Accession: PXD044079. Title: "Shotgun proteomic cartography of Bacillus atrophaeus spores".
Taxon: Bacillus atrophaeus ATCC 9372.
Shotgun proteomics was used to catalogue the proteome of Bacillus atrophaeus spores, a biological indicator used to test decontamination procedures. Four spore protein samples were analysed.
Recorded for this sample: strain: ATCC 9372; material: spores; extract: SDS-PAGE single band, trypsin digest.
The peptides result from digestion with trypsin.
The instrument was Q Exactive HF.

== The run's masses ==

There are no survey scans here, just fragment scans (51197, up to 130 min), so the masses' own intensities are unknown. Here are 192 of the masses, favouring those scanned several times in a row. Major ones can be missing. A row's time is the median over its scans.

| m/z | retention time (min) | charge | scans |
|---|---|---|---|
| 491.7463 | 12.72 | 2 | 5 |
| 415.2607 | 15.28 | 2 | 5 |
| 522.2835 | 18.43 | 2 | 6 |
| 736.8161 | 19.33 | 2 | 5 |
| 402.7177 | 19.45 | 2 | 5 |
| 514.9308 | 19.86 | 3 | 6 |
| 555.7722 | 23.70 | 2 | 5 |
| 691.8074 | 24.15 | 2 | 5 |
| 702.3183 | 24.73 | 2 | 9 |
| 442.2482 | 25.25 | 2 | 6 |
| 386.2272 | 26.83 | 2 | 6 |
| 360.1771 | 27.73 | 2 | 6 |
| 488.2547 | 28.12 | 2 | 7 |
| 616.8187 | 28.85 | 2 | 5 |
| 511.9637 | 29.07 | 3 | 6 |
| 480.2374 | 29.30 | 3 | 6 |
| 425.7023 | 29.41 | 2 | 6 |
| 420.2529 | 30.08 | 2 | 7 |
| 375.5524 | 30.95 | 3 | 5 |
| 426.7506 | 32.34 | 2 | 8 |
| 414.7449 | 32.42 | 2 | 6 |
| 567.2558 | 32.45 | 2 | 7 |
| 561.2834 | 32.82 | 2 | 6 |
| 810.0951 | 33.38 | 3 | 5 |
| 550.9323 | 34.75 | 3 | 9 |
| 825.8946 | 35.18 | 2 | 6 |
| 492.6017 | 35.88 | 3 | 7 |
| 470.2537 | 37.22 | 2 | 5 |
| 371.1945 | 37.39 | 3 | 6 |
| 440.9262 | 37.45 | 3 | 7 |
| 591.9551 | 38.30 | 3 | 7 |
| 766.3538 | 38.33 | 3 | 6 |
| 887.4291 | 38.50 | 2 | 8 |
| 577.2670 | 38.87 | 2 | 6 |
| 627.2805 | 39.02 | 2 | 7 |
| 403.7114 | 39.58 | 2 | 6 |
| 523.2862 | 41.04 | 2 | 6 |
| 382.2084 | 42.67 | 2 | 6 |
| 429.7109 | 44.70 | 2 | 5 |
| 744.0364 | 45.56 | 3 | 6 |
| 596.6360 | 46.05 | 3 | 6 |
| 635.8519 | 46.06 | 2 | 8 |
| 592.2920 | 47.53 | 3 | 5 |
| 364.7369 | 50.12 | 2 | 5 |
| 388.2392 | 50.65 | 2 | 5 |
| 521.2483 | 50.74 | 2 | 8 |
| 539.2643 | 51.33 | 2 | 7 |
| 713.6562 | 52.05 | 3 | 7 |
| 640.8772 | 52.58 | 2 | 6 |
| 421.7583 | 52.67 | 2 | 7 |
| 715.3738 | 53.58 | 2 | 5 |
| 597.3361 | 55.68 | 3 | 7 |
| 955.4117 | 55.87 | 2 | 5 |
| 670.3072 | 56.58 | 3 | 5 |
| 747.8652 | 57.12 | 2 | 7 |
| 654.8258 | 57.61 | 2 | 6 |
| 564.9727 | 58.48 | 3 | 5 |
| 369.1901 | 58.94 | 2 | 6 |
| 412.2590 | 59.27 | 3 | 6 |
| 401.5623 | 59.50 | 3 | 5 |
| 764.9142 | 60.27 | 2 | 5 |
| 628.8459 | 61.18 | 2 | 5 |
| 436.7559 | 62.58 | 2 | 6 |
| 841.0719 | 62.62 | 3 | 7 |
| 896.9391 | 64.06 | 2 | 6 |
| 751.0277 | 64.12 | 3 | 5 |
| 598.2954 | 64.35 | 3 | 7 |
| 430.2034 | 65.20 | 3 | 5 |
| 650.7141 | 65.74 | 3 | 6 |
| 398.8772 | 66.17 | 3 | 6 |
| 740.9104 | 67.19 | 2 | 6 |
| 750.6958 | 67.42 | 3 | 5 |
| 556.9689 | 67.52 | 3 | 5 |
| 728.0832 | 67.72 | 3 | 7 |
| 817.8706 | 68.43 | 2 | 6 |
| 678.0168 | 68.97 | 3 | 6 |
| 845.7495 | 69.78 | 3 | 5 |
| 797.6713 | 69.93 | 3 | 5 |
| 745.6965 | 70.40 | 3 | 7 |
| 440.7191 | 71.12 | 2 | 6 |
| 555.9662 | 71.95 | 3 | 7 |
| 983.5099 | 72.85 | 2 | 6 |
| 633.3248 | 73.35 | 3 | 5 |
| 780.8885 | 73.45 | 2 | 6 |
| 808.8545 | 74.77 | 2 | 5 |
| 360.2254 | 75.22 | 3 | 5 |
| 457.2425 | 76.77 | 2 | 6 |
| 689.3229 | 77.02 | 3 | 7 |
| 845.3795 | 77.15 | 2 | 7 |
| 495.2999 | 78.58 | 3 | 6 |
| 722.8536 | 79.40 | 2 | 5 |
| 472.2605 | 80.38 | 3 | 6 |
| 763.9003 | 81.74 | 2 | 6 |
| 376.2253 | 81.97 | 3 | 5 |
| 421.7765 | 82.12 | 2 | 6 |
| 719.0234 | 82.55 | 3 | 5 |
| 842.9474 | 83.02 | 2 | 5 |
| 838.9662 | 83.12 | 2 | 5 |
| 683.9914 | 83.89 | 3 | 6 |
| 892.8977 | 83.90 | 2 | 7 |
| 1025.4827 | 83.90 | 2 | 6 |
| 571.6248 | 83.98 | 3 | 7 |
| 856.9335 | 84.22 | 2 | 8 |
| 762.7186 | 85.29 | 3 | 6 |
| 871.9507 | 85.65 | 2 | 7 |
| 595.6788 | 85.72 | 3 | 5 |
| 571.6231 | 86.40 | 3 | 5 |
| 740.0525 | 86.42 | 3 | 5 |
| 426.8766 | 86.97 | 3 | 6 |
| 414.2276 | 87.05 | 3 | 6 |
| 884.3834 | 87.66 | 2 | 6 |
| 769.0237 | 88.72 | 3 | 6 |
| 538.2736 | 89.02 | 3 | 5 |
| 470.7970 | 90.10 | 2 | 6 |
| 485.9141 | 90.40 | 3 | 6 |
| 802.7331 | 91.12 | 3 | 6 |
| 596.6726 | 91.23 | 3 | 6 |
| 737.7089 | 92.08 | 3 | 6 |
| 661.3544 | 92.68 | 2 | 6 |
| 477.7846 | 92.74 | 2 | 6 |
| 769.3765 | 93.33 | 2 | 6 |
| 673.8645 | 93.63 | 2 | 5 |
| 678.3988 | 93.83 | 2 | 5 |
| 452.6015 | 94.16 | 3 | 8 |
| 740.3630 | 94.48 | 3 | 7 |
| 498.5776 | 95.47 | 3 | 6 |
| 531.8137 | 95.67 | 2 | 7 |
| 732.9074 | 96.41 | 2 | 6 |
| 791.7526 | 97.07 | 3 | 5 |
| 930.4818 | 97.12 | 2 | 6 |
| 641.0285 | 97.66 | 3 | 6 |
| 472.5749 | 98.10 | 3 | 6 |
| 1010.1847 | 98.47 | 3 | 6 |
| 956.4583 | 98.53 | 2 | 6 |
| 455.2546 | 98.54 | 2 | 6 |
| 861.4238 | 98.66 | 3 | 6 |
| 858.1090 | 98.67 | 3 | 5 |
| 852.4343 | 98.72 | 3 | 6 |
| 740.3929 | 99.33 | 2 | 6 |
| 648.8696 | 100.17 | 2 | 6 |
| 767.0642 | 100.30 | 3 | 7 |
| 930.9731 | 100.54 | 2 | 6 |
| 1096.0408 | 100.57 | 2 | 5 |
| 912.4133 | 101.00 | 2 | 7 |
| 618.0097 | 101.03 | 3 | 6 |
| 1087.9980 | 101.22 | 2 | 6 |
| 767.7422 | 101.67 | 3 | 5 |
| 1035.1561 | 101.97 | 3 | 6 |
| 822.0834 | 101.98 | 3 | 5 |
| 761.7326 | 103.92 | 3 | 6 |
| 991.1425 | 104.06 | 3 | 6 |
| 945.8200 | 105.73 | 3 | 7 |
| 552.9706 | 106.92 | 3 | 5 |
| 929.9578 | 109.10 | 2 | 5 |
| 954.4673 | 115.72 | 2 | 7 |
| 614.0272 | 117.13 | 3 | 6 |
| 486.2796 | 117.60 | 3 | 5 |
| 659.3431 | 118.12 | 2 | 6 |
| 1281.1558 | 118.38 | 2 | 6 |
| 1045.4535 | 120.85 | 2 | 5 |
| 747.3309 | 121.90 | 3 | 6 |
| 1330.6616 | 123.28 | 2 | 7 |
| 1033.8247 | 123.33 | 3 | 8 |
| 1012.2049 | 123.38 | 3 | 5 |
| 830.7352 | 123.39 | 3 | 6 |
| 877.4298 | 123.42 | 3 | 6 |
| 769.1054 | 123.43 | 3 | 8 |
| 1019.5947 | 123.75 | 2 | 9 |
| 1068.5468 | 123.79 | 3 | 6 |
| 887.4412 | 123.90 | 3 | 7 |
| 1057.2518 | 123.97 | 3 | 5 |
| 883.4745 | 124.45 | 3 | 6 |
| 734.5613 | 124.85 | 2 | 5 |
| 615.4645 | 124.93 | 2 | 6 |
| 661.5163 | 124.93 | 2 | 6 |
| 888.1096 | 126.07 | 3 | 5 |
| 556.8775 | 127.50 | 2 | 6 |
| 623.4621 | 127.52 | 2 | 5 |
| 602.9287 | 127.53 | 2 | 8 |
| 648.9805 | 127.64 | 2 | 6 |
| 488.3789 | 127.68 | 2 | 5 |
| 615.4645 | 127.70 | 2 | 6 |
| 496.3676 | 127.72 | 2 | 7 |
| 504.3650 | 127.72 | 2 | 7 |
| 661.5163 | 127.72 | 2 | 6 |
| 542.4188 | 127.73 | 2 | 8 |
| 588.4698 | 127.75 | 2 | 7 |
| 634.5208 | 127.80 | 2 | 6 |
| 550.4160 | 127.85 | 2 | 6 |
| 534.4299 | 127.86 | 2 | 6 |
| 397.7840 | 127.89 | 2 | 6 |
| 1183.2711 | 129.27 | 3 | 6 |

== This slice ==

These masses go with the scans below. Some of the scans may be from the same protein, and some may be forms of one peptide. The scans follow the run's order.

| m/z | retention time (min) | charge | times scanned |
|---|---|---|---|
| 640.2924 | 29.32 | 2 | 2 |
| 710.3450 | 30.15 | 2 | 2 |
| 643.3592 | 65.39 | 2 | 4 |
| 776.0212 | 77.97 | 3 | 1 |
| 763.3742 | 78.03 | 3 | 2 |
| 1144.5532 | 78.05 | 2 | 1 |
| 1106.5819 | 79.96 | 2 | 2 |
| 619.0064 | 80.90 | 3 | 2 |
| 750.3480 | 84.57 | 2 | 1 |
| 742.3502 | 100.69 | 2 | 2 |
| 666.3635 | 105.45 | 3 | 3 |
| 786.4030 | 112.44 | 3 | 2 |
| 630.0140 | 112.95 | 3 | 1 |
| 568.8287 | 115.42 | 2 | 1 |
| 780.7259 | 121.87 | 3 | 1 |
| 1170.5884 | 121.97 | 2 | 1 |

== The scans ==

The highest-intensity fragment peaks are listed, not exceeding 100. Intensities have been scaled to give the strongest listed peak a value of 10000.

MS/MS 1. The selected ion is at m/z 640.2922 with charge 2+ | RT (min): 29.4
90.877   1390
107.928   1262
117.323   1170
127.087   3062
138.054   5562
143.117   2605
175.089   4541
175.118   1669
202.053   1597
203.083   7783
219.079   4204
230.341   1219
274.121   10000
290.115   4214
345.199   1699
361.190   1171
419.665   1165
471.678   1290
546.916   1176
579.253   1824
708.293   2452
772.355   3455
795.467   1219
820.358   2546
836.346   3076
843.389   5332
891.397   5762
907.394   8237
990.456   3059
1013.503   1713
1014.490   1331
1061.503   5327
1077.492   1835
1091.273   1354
Top hit: AMAVAQEQEM(+15.99)R
Match confidence: 0.50
Could also be: AM(+15.99)AVAQEQEMR (prob. 0.45)
Too few site-determining ions to place the modification firmly.
From: Flotillin-like protein FloA (floA, A0ABM5LZ58)
Matched peaks, taking the likeliest candidate: a2+ 175.089, y1+ 175.118, b2+ 203.083, b3+ 274.121, y4+ 579.253, y5+ 708.293, y6-CH4SO+ 772.355, y6+ 836.346, y7-CH4SO+ 843.389, y7+ 907.394, y9+ 1077.492

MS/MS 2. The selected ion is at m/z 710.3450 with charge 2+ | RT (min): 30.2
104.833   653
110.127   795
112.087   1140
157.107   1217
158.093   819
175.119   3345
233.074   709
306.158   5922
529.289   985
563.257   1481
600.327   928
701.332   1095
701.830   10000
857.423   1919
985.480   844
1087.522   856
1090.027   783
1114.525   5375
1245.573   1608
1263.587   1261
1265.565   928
Top hit: RAMAVAQEQEMR
Match confidence: 0.99
Could also be: nothing close
From: Flotillin-like protein FloA (floA, A0ABM5LZ58)
Matched peaks: imm. R-NH3 112.087, y1-H2O+ 157.107, y1-NH3+ 158.093, y1+ 175.119, y2+ 306.158, b5+ 529.289, y4+ 563.257, b6+ 600.327, precursor-H2O++ 701.332, precursor-NH3++ 701.830, b8+ 857.423, b9+ 985.480, b10+ 1114.525, b11+ 1245.573, y11+ 1263.587

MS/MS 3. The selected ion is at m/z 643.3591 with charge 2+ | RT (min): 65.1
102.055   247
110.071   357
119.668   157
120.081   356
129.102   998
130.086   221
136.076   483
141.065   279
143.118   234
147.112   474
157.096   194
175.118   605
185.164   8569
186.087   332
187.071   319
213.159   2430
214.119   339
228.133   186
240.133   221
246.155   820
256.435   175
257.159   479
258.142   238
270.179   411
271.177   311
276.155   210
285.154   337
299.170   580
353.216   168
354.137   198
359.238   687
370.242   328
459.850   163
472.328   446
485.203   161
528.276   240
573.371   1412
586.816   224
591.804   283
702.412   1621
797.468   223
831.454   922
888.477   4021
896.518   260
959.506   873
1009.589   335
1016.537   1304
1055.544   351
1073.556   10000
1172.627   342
Top hit: LVGGAGEETIIAR
Match confidence: 0.99
Could also be: nothing close
From: Flotillin-like protein FloA (floA, A0ABM5LZ58)
Matched peaks: imm. E 102.055, int(VG-CO) 129.102, int(VG) 157.096, y1+ 175.118, a2+ 185.164, int(GGA) 186.087, int(GE) 187.071, b2+ 213.159, int(VGG) 214.119, y2+ 246.155, b3+ 270.179, int(VGGA) 285.154, y3+ 359.238, y4+ 472.328, y11-H2O++ 528.276, y5+ 573.371, y12++ 586.816, y6+ 702.412, y7+ 831.454, y8+ 888.477, y9+ 959.506, y10+ 1016.537, y11-H2O+ 1055.544, y11+ 1073.556, y12+ 1172.627

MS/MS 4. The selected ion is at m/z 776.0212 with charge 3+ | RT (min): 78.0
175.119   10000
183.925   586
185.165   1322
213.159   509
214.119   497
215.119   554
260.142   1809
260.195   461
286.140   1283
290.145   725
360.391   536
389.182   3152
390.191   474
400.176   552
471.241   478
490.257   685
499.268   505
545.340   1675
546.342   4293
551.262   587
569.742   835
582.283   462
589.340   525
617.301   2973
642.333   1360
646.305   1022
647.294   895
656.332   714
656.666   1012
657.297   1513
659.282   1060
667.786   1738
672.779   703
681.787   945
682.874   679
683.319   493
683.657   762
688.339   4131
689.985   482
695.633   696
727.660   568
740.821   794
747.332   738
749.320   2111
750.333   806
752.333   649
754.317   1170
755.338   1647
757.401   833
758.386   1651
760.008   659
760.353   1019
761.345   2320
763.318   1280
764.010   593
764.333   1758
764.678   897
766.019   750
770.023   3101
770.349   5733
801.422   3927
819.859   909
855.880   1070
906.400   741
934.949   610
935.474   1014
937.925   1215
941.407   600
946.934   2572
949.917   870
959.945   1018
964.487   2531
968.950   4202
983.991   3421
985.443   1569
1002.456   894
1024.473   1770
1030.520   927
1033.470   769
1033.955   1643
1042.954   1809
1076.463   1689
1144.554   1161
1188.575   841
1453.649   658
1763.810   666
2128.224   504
Top hit: AGIDASTNQLESHYLAGGNVDR + a potassium ion in place of a proton (+37.956 Da) (site open)
Match confidence: 0.90
Could also be: nothing close
From: Flotillin-like protein FloA (floA, A0ABM5LZ58)
Matched peaks: y1+ 175.119, int(NV) 214.119, int(GID) 286.140, y2+ 290.145, y6+ 617.301, b13-H2O++ 672.779, b13++ 681.787, y7+ 688.339, b14-H2O++ 754.317, b14++ 763.318, precursor-H2O+++ 770.023, precursor-NH3+++ 770.349, y8+ 801.422, b15++ 819.859, y15++ 855.880, y16++ 906.400, y17-NH3++ 941.407, y17++ 949.917, y9+ 964.487, y18++ 985.443, y19-H2O++ 1033.955, y19++ 1042.954, b21++ 1076.463, y11+ 1188.575

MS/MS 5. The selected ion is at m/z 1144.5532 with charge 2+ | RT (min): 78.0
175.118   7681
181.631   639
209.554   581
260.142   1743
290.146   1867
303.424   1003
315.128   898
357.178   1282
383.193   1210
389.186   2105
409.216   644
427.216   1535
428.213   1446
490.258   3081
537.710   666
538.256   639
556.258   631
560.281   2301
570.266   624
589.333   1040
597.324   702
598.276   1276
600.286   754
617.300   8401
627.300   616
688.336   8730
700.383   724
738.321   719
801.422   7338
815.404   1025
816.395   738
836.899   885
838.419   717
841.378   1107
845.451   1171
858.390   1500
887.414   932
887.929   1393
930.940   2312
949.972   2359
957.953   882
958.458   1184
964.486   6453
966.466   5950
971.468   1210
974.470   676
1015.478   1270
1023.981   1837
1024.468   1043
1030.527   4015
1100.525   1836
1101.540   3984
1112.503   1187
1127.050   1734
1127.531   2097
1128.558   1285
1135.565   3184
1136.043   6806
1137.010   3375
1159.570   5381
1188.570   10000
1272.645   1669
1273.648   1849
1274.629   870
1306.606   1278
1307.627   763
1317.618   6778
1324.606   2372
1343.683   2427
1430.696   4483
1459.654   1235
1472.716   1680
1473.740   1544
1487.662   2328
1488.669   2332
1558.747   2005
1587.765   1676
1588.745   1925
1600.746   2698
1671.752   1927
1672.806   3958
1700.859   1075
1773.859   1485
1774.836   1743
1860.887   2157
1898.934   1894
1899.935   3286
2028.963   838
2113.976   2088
Compared with scan 4, this peptide measures about 37.95 Da lighter. Shared peaks include that scan's y1+, y2+, y6+, y7+, y8+, y9+ and y11+. Shifted by that mass, divided by the ion's charge: that scan's y15++ to 836.899, y16++ to 887.414, y17++ to 930.940, y18++ to 966.466, y19++ to 1023.981.
Top hit: AGIDASTNQLESHYLAGGNVDR
Match confidence: 0.99
Could also be: nothing close
From: Flotillin-like protein FloA (floA, A0ABM5LZ58)
Matched peaks: y1+ 175.118, y2+ 290.146, b4+ 357.178, b5+ 428.213, y5+ 560.281, b7-H2O+ 598.276, y6+ 617.300, y7+ 688.336, y8+ 801.422, y15++ 836.899, b9-NH3+ 841.378, b9+ 858.390, y16++ 887.414, y17++ 930.940, y18-NH3++ 957.953, y18-NH3++ isotope 958.458, y9+ 964.486, y18++ 966.466, b10+ 971.468, y19-NH3++ 1015.478, y19++ 1023.981, b11+ 1100.525, y10+ 1101.540, precursor-H2O++ 1135.565, precursor-NH3++ 1136.043, y11+ 1188.570, b13-H2O+ 1306.606, y12+ 1317.618, b13+ 1324.606, y13+ 1430.696, b14+ 1487.662, b14+ isotope 1488.669, y14+ 1558.747, b15+ 1600.746, y15+ 1672.806, y16+ 1773.859, y17+ 1860.887, y19-H2O+ 2028.963, b21+ 2113.976
Likely also present: MKEPTLDEAIEGQQQVTVDR, 2+, precursor 1144.07. Ions: b2+ 260.142, b3+ 389.186, y4+ 490.258, y5+ 589.333, y7+ 845.451, y9+ 1030.527, b10+ 1128.558, y10+ 1159.570, y11+ 1272.645, y12+ 1343.683, y14+ 1587.765, y17+ 1898.934

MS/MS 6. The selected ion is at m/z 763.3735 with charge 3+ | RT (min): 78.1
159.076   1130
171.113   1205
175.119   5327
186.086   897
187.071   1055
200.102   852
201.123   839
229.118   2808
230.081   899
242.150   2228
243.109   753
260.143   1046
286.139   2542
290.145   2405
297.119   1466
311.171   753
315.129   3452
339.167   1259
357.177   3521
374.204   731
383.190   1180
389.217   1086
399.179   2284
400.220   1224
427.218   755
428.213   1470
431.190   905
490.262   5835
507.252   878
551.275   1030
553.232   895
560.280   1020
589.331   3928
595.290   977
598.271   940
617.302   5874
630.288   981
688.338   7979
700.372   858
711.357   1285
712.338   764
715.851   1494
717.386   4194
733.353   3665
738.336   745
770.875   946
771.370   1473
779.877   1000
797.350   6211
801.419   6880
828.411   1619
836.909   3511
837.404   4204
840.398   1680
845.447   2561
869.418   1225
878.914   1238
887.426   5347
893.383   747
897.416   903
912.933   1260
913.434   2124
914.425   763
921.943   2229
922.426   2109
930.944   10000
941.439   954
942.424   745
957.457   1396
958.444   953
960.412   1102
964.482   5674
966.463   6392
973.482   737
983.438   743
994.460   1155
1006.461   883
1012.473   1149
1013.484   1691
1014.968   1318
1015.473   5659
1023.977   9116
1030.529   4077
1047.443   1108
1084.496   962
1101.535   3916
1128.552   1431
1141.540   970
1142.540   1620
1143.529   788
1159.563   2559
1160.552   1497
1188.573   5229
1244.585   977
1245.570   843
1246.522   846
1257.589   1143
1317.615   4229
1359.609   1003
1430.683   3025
Same neutral mass as scan 5, at another charge and at about the same time. Recurring here: scan 5's y10+, y11+, y12+, y15++, y16++, y17++, y18++ and y19++.
Top hit: AGIDASTNQLESHYLAGGNVDR
Match confidence: 0.90
Could also be: nothing close
From: Flotillin-like protein FloA (floA, A0ABM5LZ58)
Matched peaks: int(AS) 159.076, int(GI) 171.113, y1+ 175.119, int(AGG) 186.086, int(DA) 187.071, int(ID-CO) 201.123, int(ID) 229.118, b3+ 242.150, int(NQ) 243.109, int(GID) 286.139, y2+ 290.145, b4-H2O+ 339.167, b4+ 357.177, y3+ 389.217, a5+ 400.220, b5+ 428.213, int(STNQ) 431.190, y10++ 551.275, y5+ 560.280, y6+ 617.302, y7+ 688.338, y13++ 715.851, y14-H2O++ 770.875, y14-NH3++ 771.370, y14++ 779.877, y8+ 801.419, y15++ 836.909, y15++ isotope 837.404, y16-NH3++ 878.914, y16++ 887.426, y17-H2O++ 921.943, y17-NH3++ 922.426, y17++ 930.944, b19-H2O++ 941.439, y18-H2O++ 957.457, y9+ 964.482, y18++ 966.463, y19-H2O++ 1014.968, y19-NH3++ 1015.473, y19++ 1023.977, y10+ 1101.535, y11+ 1188.573, y12+ 1317.615
Likely also present: MKEPTLDEAIEGQQQVTVDR, 3+, precursor 763.05. Ions: b2+ 260.143, y4+ 490.262, y5+ 589.331, b6+ 700.372, y6+ 717.386, y7+ 845.447, y9+ 1030.529, b10+ 1128.552, y10+ 1159.563

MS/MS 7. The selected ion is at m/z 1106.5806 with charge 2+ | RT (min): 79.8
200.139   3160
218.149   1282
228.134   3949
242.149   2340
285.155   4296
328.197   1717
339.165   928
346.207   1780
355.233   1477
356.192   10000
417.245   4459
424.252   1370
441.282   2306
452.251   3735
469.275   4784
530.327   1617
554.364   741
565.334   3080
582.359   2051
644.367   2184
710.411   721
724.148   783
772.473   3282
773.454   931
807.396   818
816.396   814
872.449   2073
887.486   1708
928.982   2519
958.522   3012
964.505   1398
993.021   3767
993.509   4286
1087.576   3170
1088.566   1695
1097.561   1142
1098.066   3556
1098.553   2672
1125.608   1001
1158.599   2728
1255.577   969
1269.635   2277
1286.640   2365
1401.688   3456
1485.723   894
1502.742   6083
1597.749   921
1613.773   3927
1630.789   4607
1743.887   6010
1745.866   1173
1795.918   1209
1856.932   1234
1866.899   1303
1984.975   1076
Top hit: NIGAILQTDQAEADKNIAQAK
Match confidence: 0.99
Could also be: nothing close
From: Flotillin-like protein FloA (floA, A0ABM5LZ58)
Matched peaks: a2+ 200.139, y2+ 218.149, b2+ 228.134, int(LQ) 242.149, b3+ 285.155, y3-H2O+ 328.197, b4-NH3+ 339.165, y3+ 346.207, int(ILQ) 355.233, b4+ 356.192, y4+ 417.245, a5+ 441.282, b5-NH3+ 452.251, b5+ 469.275, y5+ 530.327, a6+ 554.364, b6-NH3+ 565.334, b6+ 582.359, y6+ 644.367, b7+ 710.411, y7+ 772.473, y15-NH3++ 807.396, y16++ 872.449, y8+ 887.486, y17++ 928.982, y9+ 958.522, y18++ 964.505, y19++ 993.021, y10+ 1087.576, precursor-H2O++ 1097.561, precursor-NH3++ 1098.066, b11+ 1125.608, y11+ 1158.599, y12-NH3+ 1269.635, y13+ 1401.688, y14-NH3+ 1485.723, y14+ 1502.742, y15-NH3+ 1613.773, y15+ 1630.789, y16+ 1743.887, b17+ 1795.918

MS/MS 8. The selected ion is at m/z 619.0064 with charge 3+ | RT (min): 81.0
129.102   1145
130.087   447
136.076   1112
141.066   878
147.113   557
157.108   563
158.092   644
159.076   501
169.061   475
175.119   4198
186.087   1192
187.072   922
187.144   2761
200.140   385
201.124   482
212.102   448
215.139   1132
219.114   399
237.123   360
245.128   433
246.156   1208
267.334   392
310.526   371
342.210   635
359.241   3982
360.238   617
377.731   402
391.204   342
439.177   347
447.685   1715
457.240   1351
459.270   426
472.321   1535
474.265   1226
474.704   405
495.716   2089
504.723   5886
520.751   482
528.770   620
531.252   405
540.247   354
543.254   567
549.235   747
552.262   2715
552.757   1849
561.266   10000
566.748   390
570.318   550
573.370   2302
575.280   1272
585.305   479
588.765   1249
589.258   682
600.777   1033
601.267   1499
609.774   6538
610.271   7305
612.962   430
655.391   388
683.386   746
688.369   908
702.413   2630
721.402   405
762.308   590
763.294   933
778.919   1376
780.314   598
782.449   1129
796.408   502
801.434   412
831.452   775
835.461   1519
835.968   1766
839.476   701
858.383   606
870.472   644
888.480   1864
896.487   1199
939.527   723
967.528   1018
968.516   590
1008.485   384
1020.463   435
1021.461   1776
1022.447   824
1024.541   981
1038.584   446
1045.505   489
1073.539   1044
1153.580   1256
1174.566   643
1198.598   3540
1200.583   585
Against scan 3, this peptide measures about 569.29 Da heavier. Shared peaks include scan 3's y2+, y3+, y4+, y5+, y6+, y7+, y8+ and y11+. Moved by the same mass: that scan's b2+ to 782.449 (b7+ here), b3+ to 839.476 (b8+ here).
Top hit: ANIDRLVGGAGEETIIAR
Match confidence: 0.99
Could also be: nothing close
From: Flotillin-like protein FloA (floA, A0ABM5LZ58)
Matched peaks: y1-H2O+ 157.108, a2+ 158.092, b2-NH3+ 169.061, y1+ 175.119, b2+ 186.087, y2+ 246.156, y3-NH3+ 342.210, y3+ 359.241, y4+ 472.321, y11-NH3++ 528.770, y5+ 573.370, a6+ 655.391, b6+ 683.386, y6+ 702.413, y14++ 721.402, y15++ 778.919, b7+ 782.449, y7+ 831.452, y16++ 835.461, y16++ isotope 835.968, b8+ 839.476, y8-H2O+ 870.472, y8+ 888.480, b9+ 896.487, a10+ 939.527, b10+ 967.528, b11+ 1024.541, y11+ 1073.539, b12+ 1153.580

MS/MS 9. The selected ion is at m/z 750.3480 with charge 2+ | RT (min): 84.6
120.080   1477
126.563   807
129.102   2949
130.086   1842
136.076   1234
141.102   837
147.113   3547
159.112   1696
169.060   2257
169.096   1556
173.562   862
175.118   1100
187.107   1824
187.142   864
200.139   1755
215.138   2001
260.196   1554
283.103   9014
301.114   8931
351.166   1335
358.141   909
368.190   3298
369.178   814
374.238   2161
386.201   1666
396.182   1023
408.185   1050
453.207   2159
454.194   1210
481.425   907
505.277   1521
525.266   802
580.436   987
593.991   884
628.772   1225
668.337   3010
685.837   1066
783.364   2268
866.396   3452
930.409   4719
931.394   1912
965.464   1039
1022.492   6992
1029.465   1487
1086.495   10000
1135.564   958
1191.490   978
Top hit: EGNIGVM(+15.99)DYMNIK
Match confidence: 0.99
Could also be: nothing close
From: Flotillin-like protein FloA (floA, A0ABM5LZ58)
Matched peaks: y1-H2O+ 129.102, y1-NH3+ 130.086, imm. Y 136.076, y1+ 147.113, b2-H2O+ 169.060, y2+ 260.196, b3-H2O+ 283.103, b3+ 301.114, y3+ 374.238, b4-H2O+ 396.182, b5-H2O+ 453.207, b5-NH3+ 454.194, y4+ 505.277, y5+ 668.337, y12++ 685.837, y6+ 783.364, y7+ 930.409, y9-CH4SO+ 1022.492, y8+ 1029.465, y9+ 1086.495

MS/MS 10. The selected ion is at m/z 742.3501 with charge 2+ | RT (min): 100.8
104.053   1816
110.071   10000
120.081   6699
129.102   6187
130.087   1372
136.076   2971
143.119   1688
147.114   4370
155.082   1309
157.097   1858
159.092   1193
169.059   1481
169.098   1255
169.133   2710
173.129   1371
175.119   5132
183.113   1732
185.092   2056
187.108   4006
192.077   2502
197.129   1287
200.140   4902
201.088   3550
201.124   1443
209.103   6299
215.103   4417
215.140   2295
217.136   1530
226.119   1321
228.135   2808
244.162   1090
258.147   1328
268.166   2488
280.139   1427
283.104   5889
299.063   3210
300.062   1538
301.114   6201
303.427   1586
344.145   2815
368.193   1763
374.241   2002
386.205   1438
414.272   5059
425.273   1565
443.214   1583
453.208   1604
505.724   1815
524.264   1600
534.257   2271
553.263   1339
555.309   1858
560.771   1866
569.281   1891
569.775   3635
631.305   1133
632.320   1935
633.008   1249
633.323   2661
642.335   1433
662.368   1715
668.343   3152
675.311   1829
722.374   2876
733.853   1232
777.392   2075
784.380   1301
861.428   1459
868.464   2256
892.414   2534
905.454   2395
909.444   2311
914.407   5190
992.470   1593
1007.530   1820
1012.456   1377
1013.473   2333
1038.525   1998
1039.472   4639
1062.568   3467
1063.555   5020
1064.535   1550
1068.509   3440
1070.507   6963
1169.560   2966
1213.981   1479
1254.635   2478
Relative to scan 9, this peptide measures about 16.00 Da lighter. Recurring here: scan 9's b3+, y1+, y3+ and y5+. Moved by the same mass: scan 9's y7+ to 914.407, y8+ to 1013.473, y9+ to 1070.507.
Top hit: EGNIGVMDYMNIK
Match confidence: 0.99
Could also be: nothing close
From: Flotillin-like protein FloA (floA, A0ABM5LZ58)
Matched peaks: imm. M 104.053, y1-H2O+ 129.102, y1-NH3+ 130.087, imm. Y 136.076, y1+ 147.114, b2-H2O+ 169.059, b3-H2O+ 283.104, b3+ 301.114, y3+ 374.241, b5-H2O+ 453.208, b6-NH3+ 553.263, y5+ 668.343, y7+ 914.407, y8+ 1013.473, y9+ 1070.507

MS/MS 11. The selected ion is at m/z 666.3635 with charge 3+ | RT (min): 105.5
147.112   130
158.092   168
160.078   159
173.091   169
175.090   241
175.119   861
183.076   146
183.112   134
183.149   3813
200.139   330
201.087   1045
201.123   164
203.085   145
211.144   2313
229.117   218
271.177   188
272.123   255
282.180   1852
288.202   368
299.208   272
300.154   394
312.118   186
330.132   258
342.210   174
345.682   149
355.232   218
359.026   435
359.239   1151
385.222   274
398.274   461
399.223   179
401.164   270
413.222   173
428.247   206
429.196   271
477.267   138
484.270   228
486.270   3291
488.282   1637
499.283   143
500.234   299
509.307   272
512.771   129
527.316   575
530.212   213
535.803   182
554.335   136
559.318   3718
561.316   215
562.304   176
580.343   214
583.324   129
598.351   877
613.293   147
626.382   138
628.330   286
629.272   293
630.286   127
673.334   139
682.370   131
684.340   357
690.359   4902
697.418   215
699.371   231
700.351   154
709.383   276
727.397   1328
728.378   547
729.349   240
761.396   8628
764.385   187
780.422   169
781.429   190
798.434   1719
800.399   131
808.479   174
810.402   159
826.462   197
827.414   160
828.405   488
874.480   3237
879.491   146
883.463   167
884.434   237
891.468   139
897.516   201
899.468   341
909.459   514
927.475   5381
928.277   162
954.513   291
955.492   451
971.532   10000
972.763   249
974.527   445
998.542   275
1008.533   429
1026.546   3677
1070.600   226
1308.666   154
Top hit: AKVVEAEAEVPLAMAEALR
Match confidence: 0.99
Could also be: nothing close
From: Flotillin-like protein FloA (floA, A0ABM5LZ58)
Matched peaks: y1-NH3+ 158.092, int(EA-CO) 173.091, int(AM-CO) 175.090, y1+ 175.119, int(EA-H2O) 183.076, b2-NH3+ 183.112, int(PL-CO) 183.149, b2+ 200.139, int(EA) 201.087, int(VE-CO) 201.123, int(AM) 203.085, int(PL) 211.144, int(VE) 229.117, y2-NH3+ 271.177, int(AEA) 272.123, b3-NH3+ 282.180, y2+ 288.202, b3+ 299.208, int(VEA) 300.154, y3-NH3+ 342.210, y6++ 345.682, y3+ 359.239, b4+ 398.274, int(VVEA) 399.223, int(EAEA) 401.164, int(PLAM) 413.222, int(VEAE) 429.196, y9-H2O++ 477.267, y9++ 486.270, y4+ 488.282, b5-H2O+ 509.307, b5+ 527.316, y10++ 535.803, y5+ 559.318, b11++ 562.304, b6-H2O+ 580.343, b6+ 598.351, y6-NH3+ 673.334, y6+ 690.359, b7-H2O+ 709.383, b7+ 727.397, y7+ 761.396, b8-H2O+ 780.422, b8+ 798.434, y15++ 800.399, y8+ 874.480, y17++ 899.468, b9-H2O+ 909.459, b9+ 927.475, y9-NH3+ 954.513, y9+ 971.532, b10-H2O+ 1008.533, b10+ 1026.546, y10+ 1070.600

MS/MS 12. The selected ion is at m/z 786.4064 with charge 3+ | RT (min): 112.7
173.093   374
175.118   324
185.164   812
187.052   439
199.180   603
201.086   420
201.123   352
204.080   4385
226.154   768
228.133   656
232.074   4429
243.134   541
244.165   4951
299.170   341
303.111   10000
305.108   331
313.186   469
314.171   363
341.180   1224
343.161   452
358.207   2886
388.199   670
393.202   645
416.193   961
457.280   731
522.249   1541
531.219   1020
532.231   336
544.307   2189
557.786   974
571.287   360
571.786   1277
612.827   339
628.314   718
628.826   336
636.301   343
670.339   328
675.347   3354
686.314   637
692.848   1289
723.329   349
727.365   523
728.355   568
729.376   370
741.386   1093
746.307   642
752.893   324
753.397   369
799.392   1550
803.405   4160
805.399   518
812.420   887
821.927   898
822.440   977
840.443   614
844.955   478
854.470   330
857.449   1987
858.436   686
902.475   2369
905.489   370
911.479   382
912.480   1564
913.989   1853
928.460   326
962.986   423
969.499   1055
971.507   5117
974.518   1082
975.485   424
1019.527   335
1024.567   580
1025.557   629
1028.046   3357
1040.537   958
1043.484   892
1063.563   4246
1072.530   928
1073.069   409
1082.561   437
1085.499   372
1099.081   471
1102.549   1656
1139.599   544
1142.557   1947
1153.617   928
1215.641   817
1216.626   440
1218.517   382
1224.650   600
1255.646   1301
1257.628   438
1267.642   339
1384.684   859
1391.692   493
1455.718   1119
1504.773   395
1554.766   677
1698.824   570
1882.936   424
Top hit: C(+57.02)AAIDLAGRDVLEAVQMSVNPK
Match confidence: 0.99
Could also be: nothing close
From: Flotillin-like protein FloA (floA, A0ABM5LZ58)
Matched peaks: a2+ 204.080, y2-H2O+ 226.154, int(VQ) 228.133, b2+ 232.074, int(LE) 243.134, y2+ 244.165, int(AVQ) 299.170, b3+ 303.111, int(LEA) 314.171, y3-NH3+ 341.180, y3+ 358.207, a4+ 388.199, y7-H2O++ 393.202, b4+ 416.193, y4+ 457.280, b10++ 522.249, b5+ 531.219, y5+ 544.307, b11++ 571.786, y6+ 675.347, b13++ 692.848, b14++ 728.355, y7+ 803.405, y15++ 821.927, y16++ 857.449, y8+ 902.475, y17++ 913.989, b9+ 928.460, y18-NH3++ 962.986, y18++ 971.507, y19-NH3++ 1019.527, y19++ 1028.046, b10+ 1043.484, y20++ 1063.563, y21++ 1099.081, y10+ 1102.549, b11+ 1142.557, y11+ 1215.641, b12+ 1255.646, b13+ 1384.684, b14+ 1455.718
Likely also present: EAYDREPELDNLLLDNYFK, 3+, precursor 786.38. Ions: b2+ 201.086, y4+ 571.287, y5+ 686.314, y6+ 799.392, y7+ 912.480, y8+ 1025.557, y9+ 1139.599, b10+ 1218.517

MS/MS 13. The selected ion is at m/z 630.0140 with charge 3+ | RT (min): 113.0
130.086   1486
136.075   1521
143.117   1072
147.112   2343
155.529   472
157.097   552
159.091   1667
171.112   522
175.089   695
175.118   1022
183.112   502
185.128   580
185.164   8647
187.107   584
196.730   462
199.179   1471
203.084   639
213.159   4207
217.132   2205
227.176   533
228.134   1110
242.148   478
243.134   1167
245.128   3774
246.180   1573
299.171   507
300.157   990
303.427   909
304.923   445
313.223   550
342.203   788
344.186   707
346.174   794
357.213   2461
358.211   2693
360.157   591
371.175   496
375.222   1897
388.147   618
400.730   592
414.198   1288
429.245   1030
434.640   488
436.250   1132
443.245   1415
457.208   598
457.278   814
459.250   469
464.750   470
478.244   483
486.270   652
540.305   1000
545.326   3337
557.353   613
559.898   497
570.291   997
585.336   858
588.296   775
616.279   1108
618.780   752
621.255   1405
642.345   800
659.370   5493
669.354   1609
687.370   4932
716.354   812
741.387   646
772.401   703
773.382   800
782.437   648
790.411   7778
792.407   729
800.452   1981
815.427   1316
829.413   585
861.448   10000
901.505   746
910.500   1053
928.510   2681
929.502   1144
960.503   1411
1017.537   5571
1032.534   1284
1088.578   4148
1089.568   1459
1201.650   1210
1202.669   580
Top hit: VIETPFIAGVAMNGIEVK
Match confidence: 0.99
Could also be: nothing close
From: Flotillin-like protein FloA (floA, A0ABM5LZ58)
Matched peaks: y1-NH3+ 130.086, int(VA-CO) 143.117, y1+ 147.112, int(GV) 157.097, int(VA) 171.112, int(AM-CO) 175.089, int(IA) 185.128, a2+ 185.164, int(AM) 203.084, b2+ 213.159, int(PF-CO) 217.132, int(AGV) 228.134, int(IAG) 242.148, int(IE) 243.134, int(PF) 245.128, y2+ 246.180, int(AGVA) 299.171, b3+ 342.203, int(TPF) 346.174, y3-H2O+ 357.213, int(PFI) 358.211, y3+ 375.222, int(NGIE) 414.198, int(PFIA) 429.245, b4+ 443.245, int(PFIAG) 486.270, b5+ 540.305, y5+ 545.326, int(PFIAGV) 585.336, y6-NH3+ 642.345, y6+ 659.370, b6-H2O+ 669.354, b6+ 687.370, y7-H2O+ 772.401, y7-NH3+ 773.382, b7-H2O+ 782.437, y7+ 790.411, b7+ 800.452, y8+ 861.448, b9-H2O+ 910.500, b9+ 928.510, y9+ 960.503, y10+ 1017.537, y11+ 1088.578, y12+ 1201.650

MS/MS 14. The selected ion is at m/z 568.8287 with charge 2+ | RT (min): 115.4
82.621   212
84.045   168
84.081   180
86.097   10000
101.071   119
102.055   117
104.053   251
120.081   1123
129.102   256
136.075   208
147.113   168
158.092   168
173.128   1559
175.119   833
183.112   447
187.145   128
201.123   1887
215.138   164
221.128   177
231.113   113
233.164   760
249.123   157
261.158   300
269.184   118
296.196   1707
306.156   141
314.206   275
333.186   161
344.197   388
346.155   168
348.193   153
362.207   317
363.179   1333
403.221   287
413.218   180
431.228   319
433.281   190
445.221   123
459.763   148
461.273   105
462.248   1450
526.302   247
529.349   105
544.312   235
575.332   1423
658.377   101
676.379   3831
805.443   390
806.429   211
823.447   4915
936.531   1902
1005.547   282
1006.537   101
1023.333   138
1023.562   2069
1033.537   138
Top hit: ISIFTLVGMR
Match confidence: 0.99
Could also be: nothing close
From: Flotillin-like protein FloA (floA, A0ABM5LZ58)
Matched peaks: imm. L/I 86.097, imm. M 104.053, imm. F 120.081, y1-NH3+ 158.092, a2+ 173.128, y1+ 175.119, b2-H2O+ 183.112, int(TL-CO) 187.145, b2+ 201.123, int(TL) 215.138, int(FT-CO) 221.128, int(FT-H2O) 231.113, int(IF-CO) 233.164, int(FT) 249.123, int(IF) 261.158, b3-H2O+ 296.196, y2+ 306.156, b3+ 314.206, int(IFT-H2O) 344.197, y3-NH3+ 346.155, int(SIF) 348.193, int(IFT) 362.207, y3+ 363.179, y7-H2O++ 403.221, a4+ 433.281, y4-NH3+ 445.221, y8-H2O++ 459.763, b4+ 461.273, y4+ 462.248, b5-H2O+ 544.312, y5+ 575.332, y6+ 676.379, y7-H2O+ 805.443, y7+ 823.447, y8+ 936.531, y9-H2O+ 1005.547, y9-NH3+ 1006.537, y9+ 1023.562

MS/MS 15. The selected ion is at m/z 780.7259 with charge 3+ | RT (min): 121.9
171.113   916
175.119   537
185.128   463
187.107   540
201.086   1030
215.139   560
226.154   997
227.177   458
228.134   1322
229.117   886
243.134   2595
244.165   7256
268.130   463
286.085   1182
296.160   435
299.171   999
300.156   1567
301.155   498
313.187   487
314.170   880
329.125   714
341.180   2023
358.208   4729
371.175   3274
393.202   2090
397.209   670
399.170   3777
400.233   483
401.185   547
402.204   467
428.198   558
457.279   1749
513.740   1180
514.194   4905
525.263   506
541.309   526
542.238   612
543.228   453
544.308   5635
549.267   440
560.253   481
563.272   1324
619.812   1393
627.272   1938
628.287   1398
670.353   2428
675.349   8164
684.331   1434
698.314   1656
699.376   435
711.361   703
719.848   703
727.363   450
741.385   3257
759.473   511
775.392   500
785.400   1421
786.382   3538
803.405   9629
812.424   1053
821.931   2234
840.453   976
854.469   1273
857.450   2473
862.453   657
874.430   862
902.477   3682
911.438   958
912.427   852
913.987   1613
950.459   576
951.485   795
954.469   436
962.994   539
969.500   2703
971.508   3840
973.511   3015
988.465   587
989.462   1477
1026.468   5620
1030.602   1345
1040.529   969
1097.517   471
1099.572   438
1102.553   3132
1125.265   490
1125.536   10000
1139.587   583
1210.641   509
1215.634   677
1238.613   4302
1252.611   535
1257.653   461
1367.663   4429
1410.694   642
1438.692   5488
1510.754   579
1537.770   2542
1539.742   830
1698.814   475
Relative to scan 12, this peptide measures about 17.04 Da lighter. The peaks in common include scan 12's y7+, y8+, y10+, y11+, y15++, y16++, y17++ and y18++. Shifted by that mass, divided by the ion's charge: scan 12's b9+ to 911.438, b10++ to 513.740, b11+ to 1125.536, b11++ to 563.272, b12+ to 1238.613.
Top hit: C(+39.99)AAIDLAGRDVLEAVQMSVNPK
Match confidence: 0.70
Could also be: nothing close
From: Flotillin-like protein FloA (floA, A0ABM5LZ58), if the peptide is right
Matched peaks: int(AV) 171.113, int(AI) 185.128, int(SV) 187.107, int(EA) 201.086, int(LE-CO) 215.139, y2-H2O+ 226.154, int(VQ) 228.134, int(ID) 229.117, int(LE) 243.134, y2+ 244.165, b3+ 286.085, int(LEA-H2O) 296.160, int(AVQ) 299.171, int(AID) 300.156, int(LEA) 314.170, y3-NH3+ 341.180, y3+ 358.208, a4+ 371.175, y7-H2O++ 393.202, b4+ 399.170, y7++ 402.204, y4+ 457.279, b10++ 513.740, b5+ 514.194, y5+ 544.308, b11++ 563.272, b12++ 619.812, b6+ 627.272, y6+ 675.349, b13++ 684.331, b7+ 698.314, b14++ 719.848, y7-H2O+ 785.400, y7-NH3+ 786.382, y7+ 803.405, y15++ 821.931, y16++ 857.450, y8+ 902.477, b9+ 911.438, y17++ 913.987, y18-NH3++ 962.994, y18++ 971.508, y9+ 973.511, b10+ 1026.468, b21++ 1097.517, y10+ 1102.553, b11+ 1125.536, y11+ 1215.634, b12+ 1238.613, b13+ 1367.663, a14+ 1410.694, b14+ 1438.692, b15+ 1537.770

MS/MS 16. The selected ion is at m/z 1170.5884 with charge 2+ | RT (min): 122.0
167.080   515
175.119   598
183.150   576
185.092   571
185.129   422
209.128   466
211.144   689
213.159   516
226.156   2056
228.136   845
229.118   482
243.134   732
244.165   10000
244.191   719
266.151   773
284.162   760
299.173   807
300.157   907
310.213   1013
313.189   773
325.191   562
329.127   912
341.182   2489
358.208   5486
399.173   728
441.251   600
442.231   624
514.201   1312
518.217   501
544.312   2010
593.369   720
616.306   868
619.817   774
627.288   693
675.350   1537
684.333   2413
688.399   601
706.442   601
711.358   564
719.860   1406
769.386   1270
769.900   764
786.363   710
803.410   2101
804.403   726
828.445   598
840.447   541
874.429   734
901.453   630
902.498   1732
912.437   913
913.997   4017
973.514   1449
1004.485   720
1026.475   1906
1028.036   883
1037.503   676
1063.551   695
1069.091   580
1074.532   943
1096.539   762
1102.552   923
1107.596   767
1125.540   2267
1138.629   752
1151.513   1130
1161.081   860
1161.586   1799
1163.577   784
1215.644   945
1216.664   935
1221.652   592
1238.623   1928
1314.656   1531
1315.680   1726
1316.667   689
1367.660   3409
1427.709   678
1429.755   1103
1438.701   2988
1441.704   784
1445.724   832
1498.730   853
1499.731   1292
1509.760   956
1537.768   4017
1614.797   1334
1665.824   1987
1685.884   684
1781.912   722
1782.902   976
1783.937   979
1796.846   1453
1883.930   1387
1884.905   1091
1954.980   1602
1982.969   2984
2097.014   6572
Compared with scan 12, the neutral mass is about 17.04 Da lighter. Shared peaks include scan 12's y5+, y6+, y7+, y10+, y11+, y17++, y19++ and y20++. Shifted by that mass, divided by the ion's charge: scan 12's b11+ to 1125.540, b12+ to 1238.623, b13+ to 1367.660, b13++ to 684.333, b14+ to 1438.701.
Top hit: C(+39.99)AAIDLAGRDVLEAVQMSVNPK
Match confidence: 0.70
Could also be: nothing close
From: Flotillin-like protein FloA (floA, A0ABM5LZ58), if the peptide is right
Matched peaks: int(AI) 185.129, int(VL) 213.159, y2-H2O+ 226.156, int(VQ) 228.136, int(ID) 229.118, int(LE) 243.134, y2+ 244.165, int(AVQ) 299.173, int(AID) 300.157, y3-NH3+ 341.182, y3+ 358.208, b4+ 399.173, b5+ 514.201, y5+ 544.312, b12++ 619.817, b6+ 627.288, y6+ 675.350, b13++ 684.333, b14++ 719.860, b15++ 769.386, y7+ 803.410, y17++ 913.997, y9+ 973.514, b10+ 1026.475, y19++ 1028.036, y20++ 1063.551, y10+ 1102.552, b11+ 1125.540, precursor-H2O++ 1161.586, y11+ 1215.644, b12+ 1238.623, b13+ 1367.660, y13+ 1429.755, b14+ 1438.701, b15+ 1537.768, b16+ 1665.824, b17+ 1796.846, b18+ 1883.930, a19+ 1954.980, b19+ 1982.969, b20+ 2097.014

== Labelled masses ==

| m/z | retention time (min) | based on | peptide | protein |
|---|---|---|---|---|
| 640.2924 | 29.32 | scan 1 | AMAVAQEQEM(+15.99)R (site uncertain) | floA |
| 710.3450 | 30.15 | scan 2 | RAMAVAQEQEMR | floA |
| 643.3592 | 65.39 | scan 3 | LVGGAGEETIIAR | floA |
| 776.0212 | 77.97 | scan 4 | AGIDASTNQLESHYLAGGNVDR with a potassium ion in place of a proton (+37.956 Da) (unlocalised) | floA |
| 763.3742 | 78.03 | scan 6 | AGIDASTNQLESHYLAGGNVDR | floA |
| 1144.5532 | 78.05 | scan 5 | AGIDASTNQLESHYLAGGNVDR | floA |
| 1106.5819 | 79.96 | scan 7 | NIGAILQTDQAEADKNIAQAK | floA |
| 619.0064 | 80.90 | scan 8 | ANIDRLVGGAGEETIIAR | floA |
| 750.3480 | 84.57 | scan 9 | EGNIGVM(+15.99)DYMNIK | floA |
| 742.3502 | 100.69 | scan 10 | EGNIGVMDYMNIK | floA |
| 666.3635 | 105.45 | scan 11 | AKVVEAEAEVPLAMAEALR | floA |
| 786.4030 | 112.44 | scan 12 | C(+57.02)AAIDLAGRDVLEAVQMSVNPK | floA |
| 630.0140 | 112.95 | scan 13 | VIETPFIAGVAMNGIEVK | floA |
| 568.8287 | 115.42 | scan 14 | ISIFTLVGMR | floA |
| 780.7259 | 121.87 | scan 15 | C(+39.99)AAIDLAGRDVLEAVQMSVNPK (uncertain) | floA, if the peptide is right |
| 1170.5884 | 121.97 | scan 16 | C(+39.99)AAIDLAGRDVLEAVQMSVNPK (uncertain) | floA, if the peptide is right |

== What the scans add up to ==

- Scans 1, 2, 3, 4, 5, 6, 7, 8, 9, 10, 11, 12, 13 and 14: 11 peptides of Flotillin-like protein FloA (floA, A0ABM5LZ58). These scans cover residues 41-50, 69-90, 110-149, 158-175, 230-250, 255-266 and 274-305 of its 331 residues. Scans 15 and 16 may belong here too.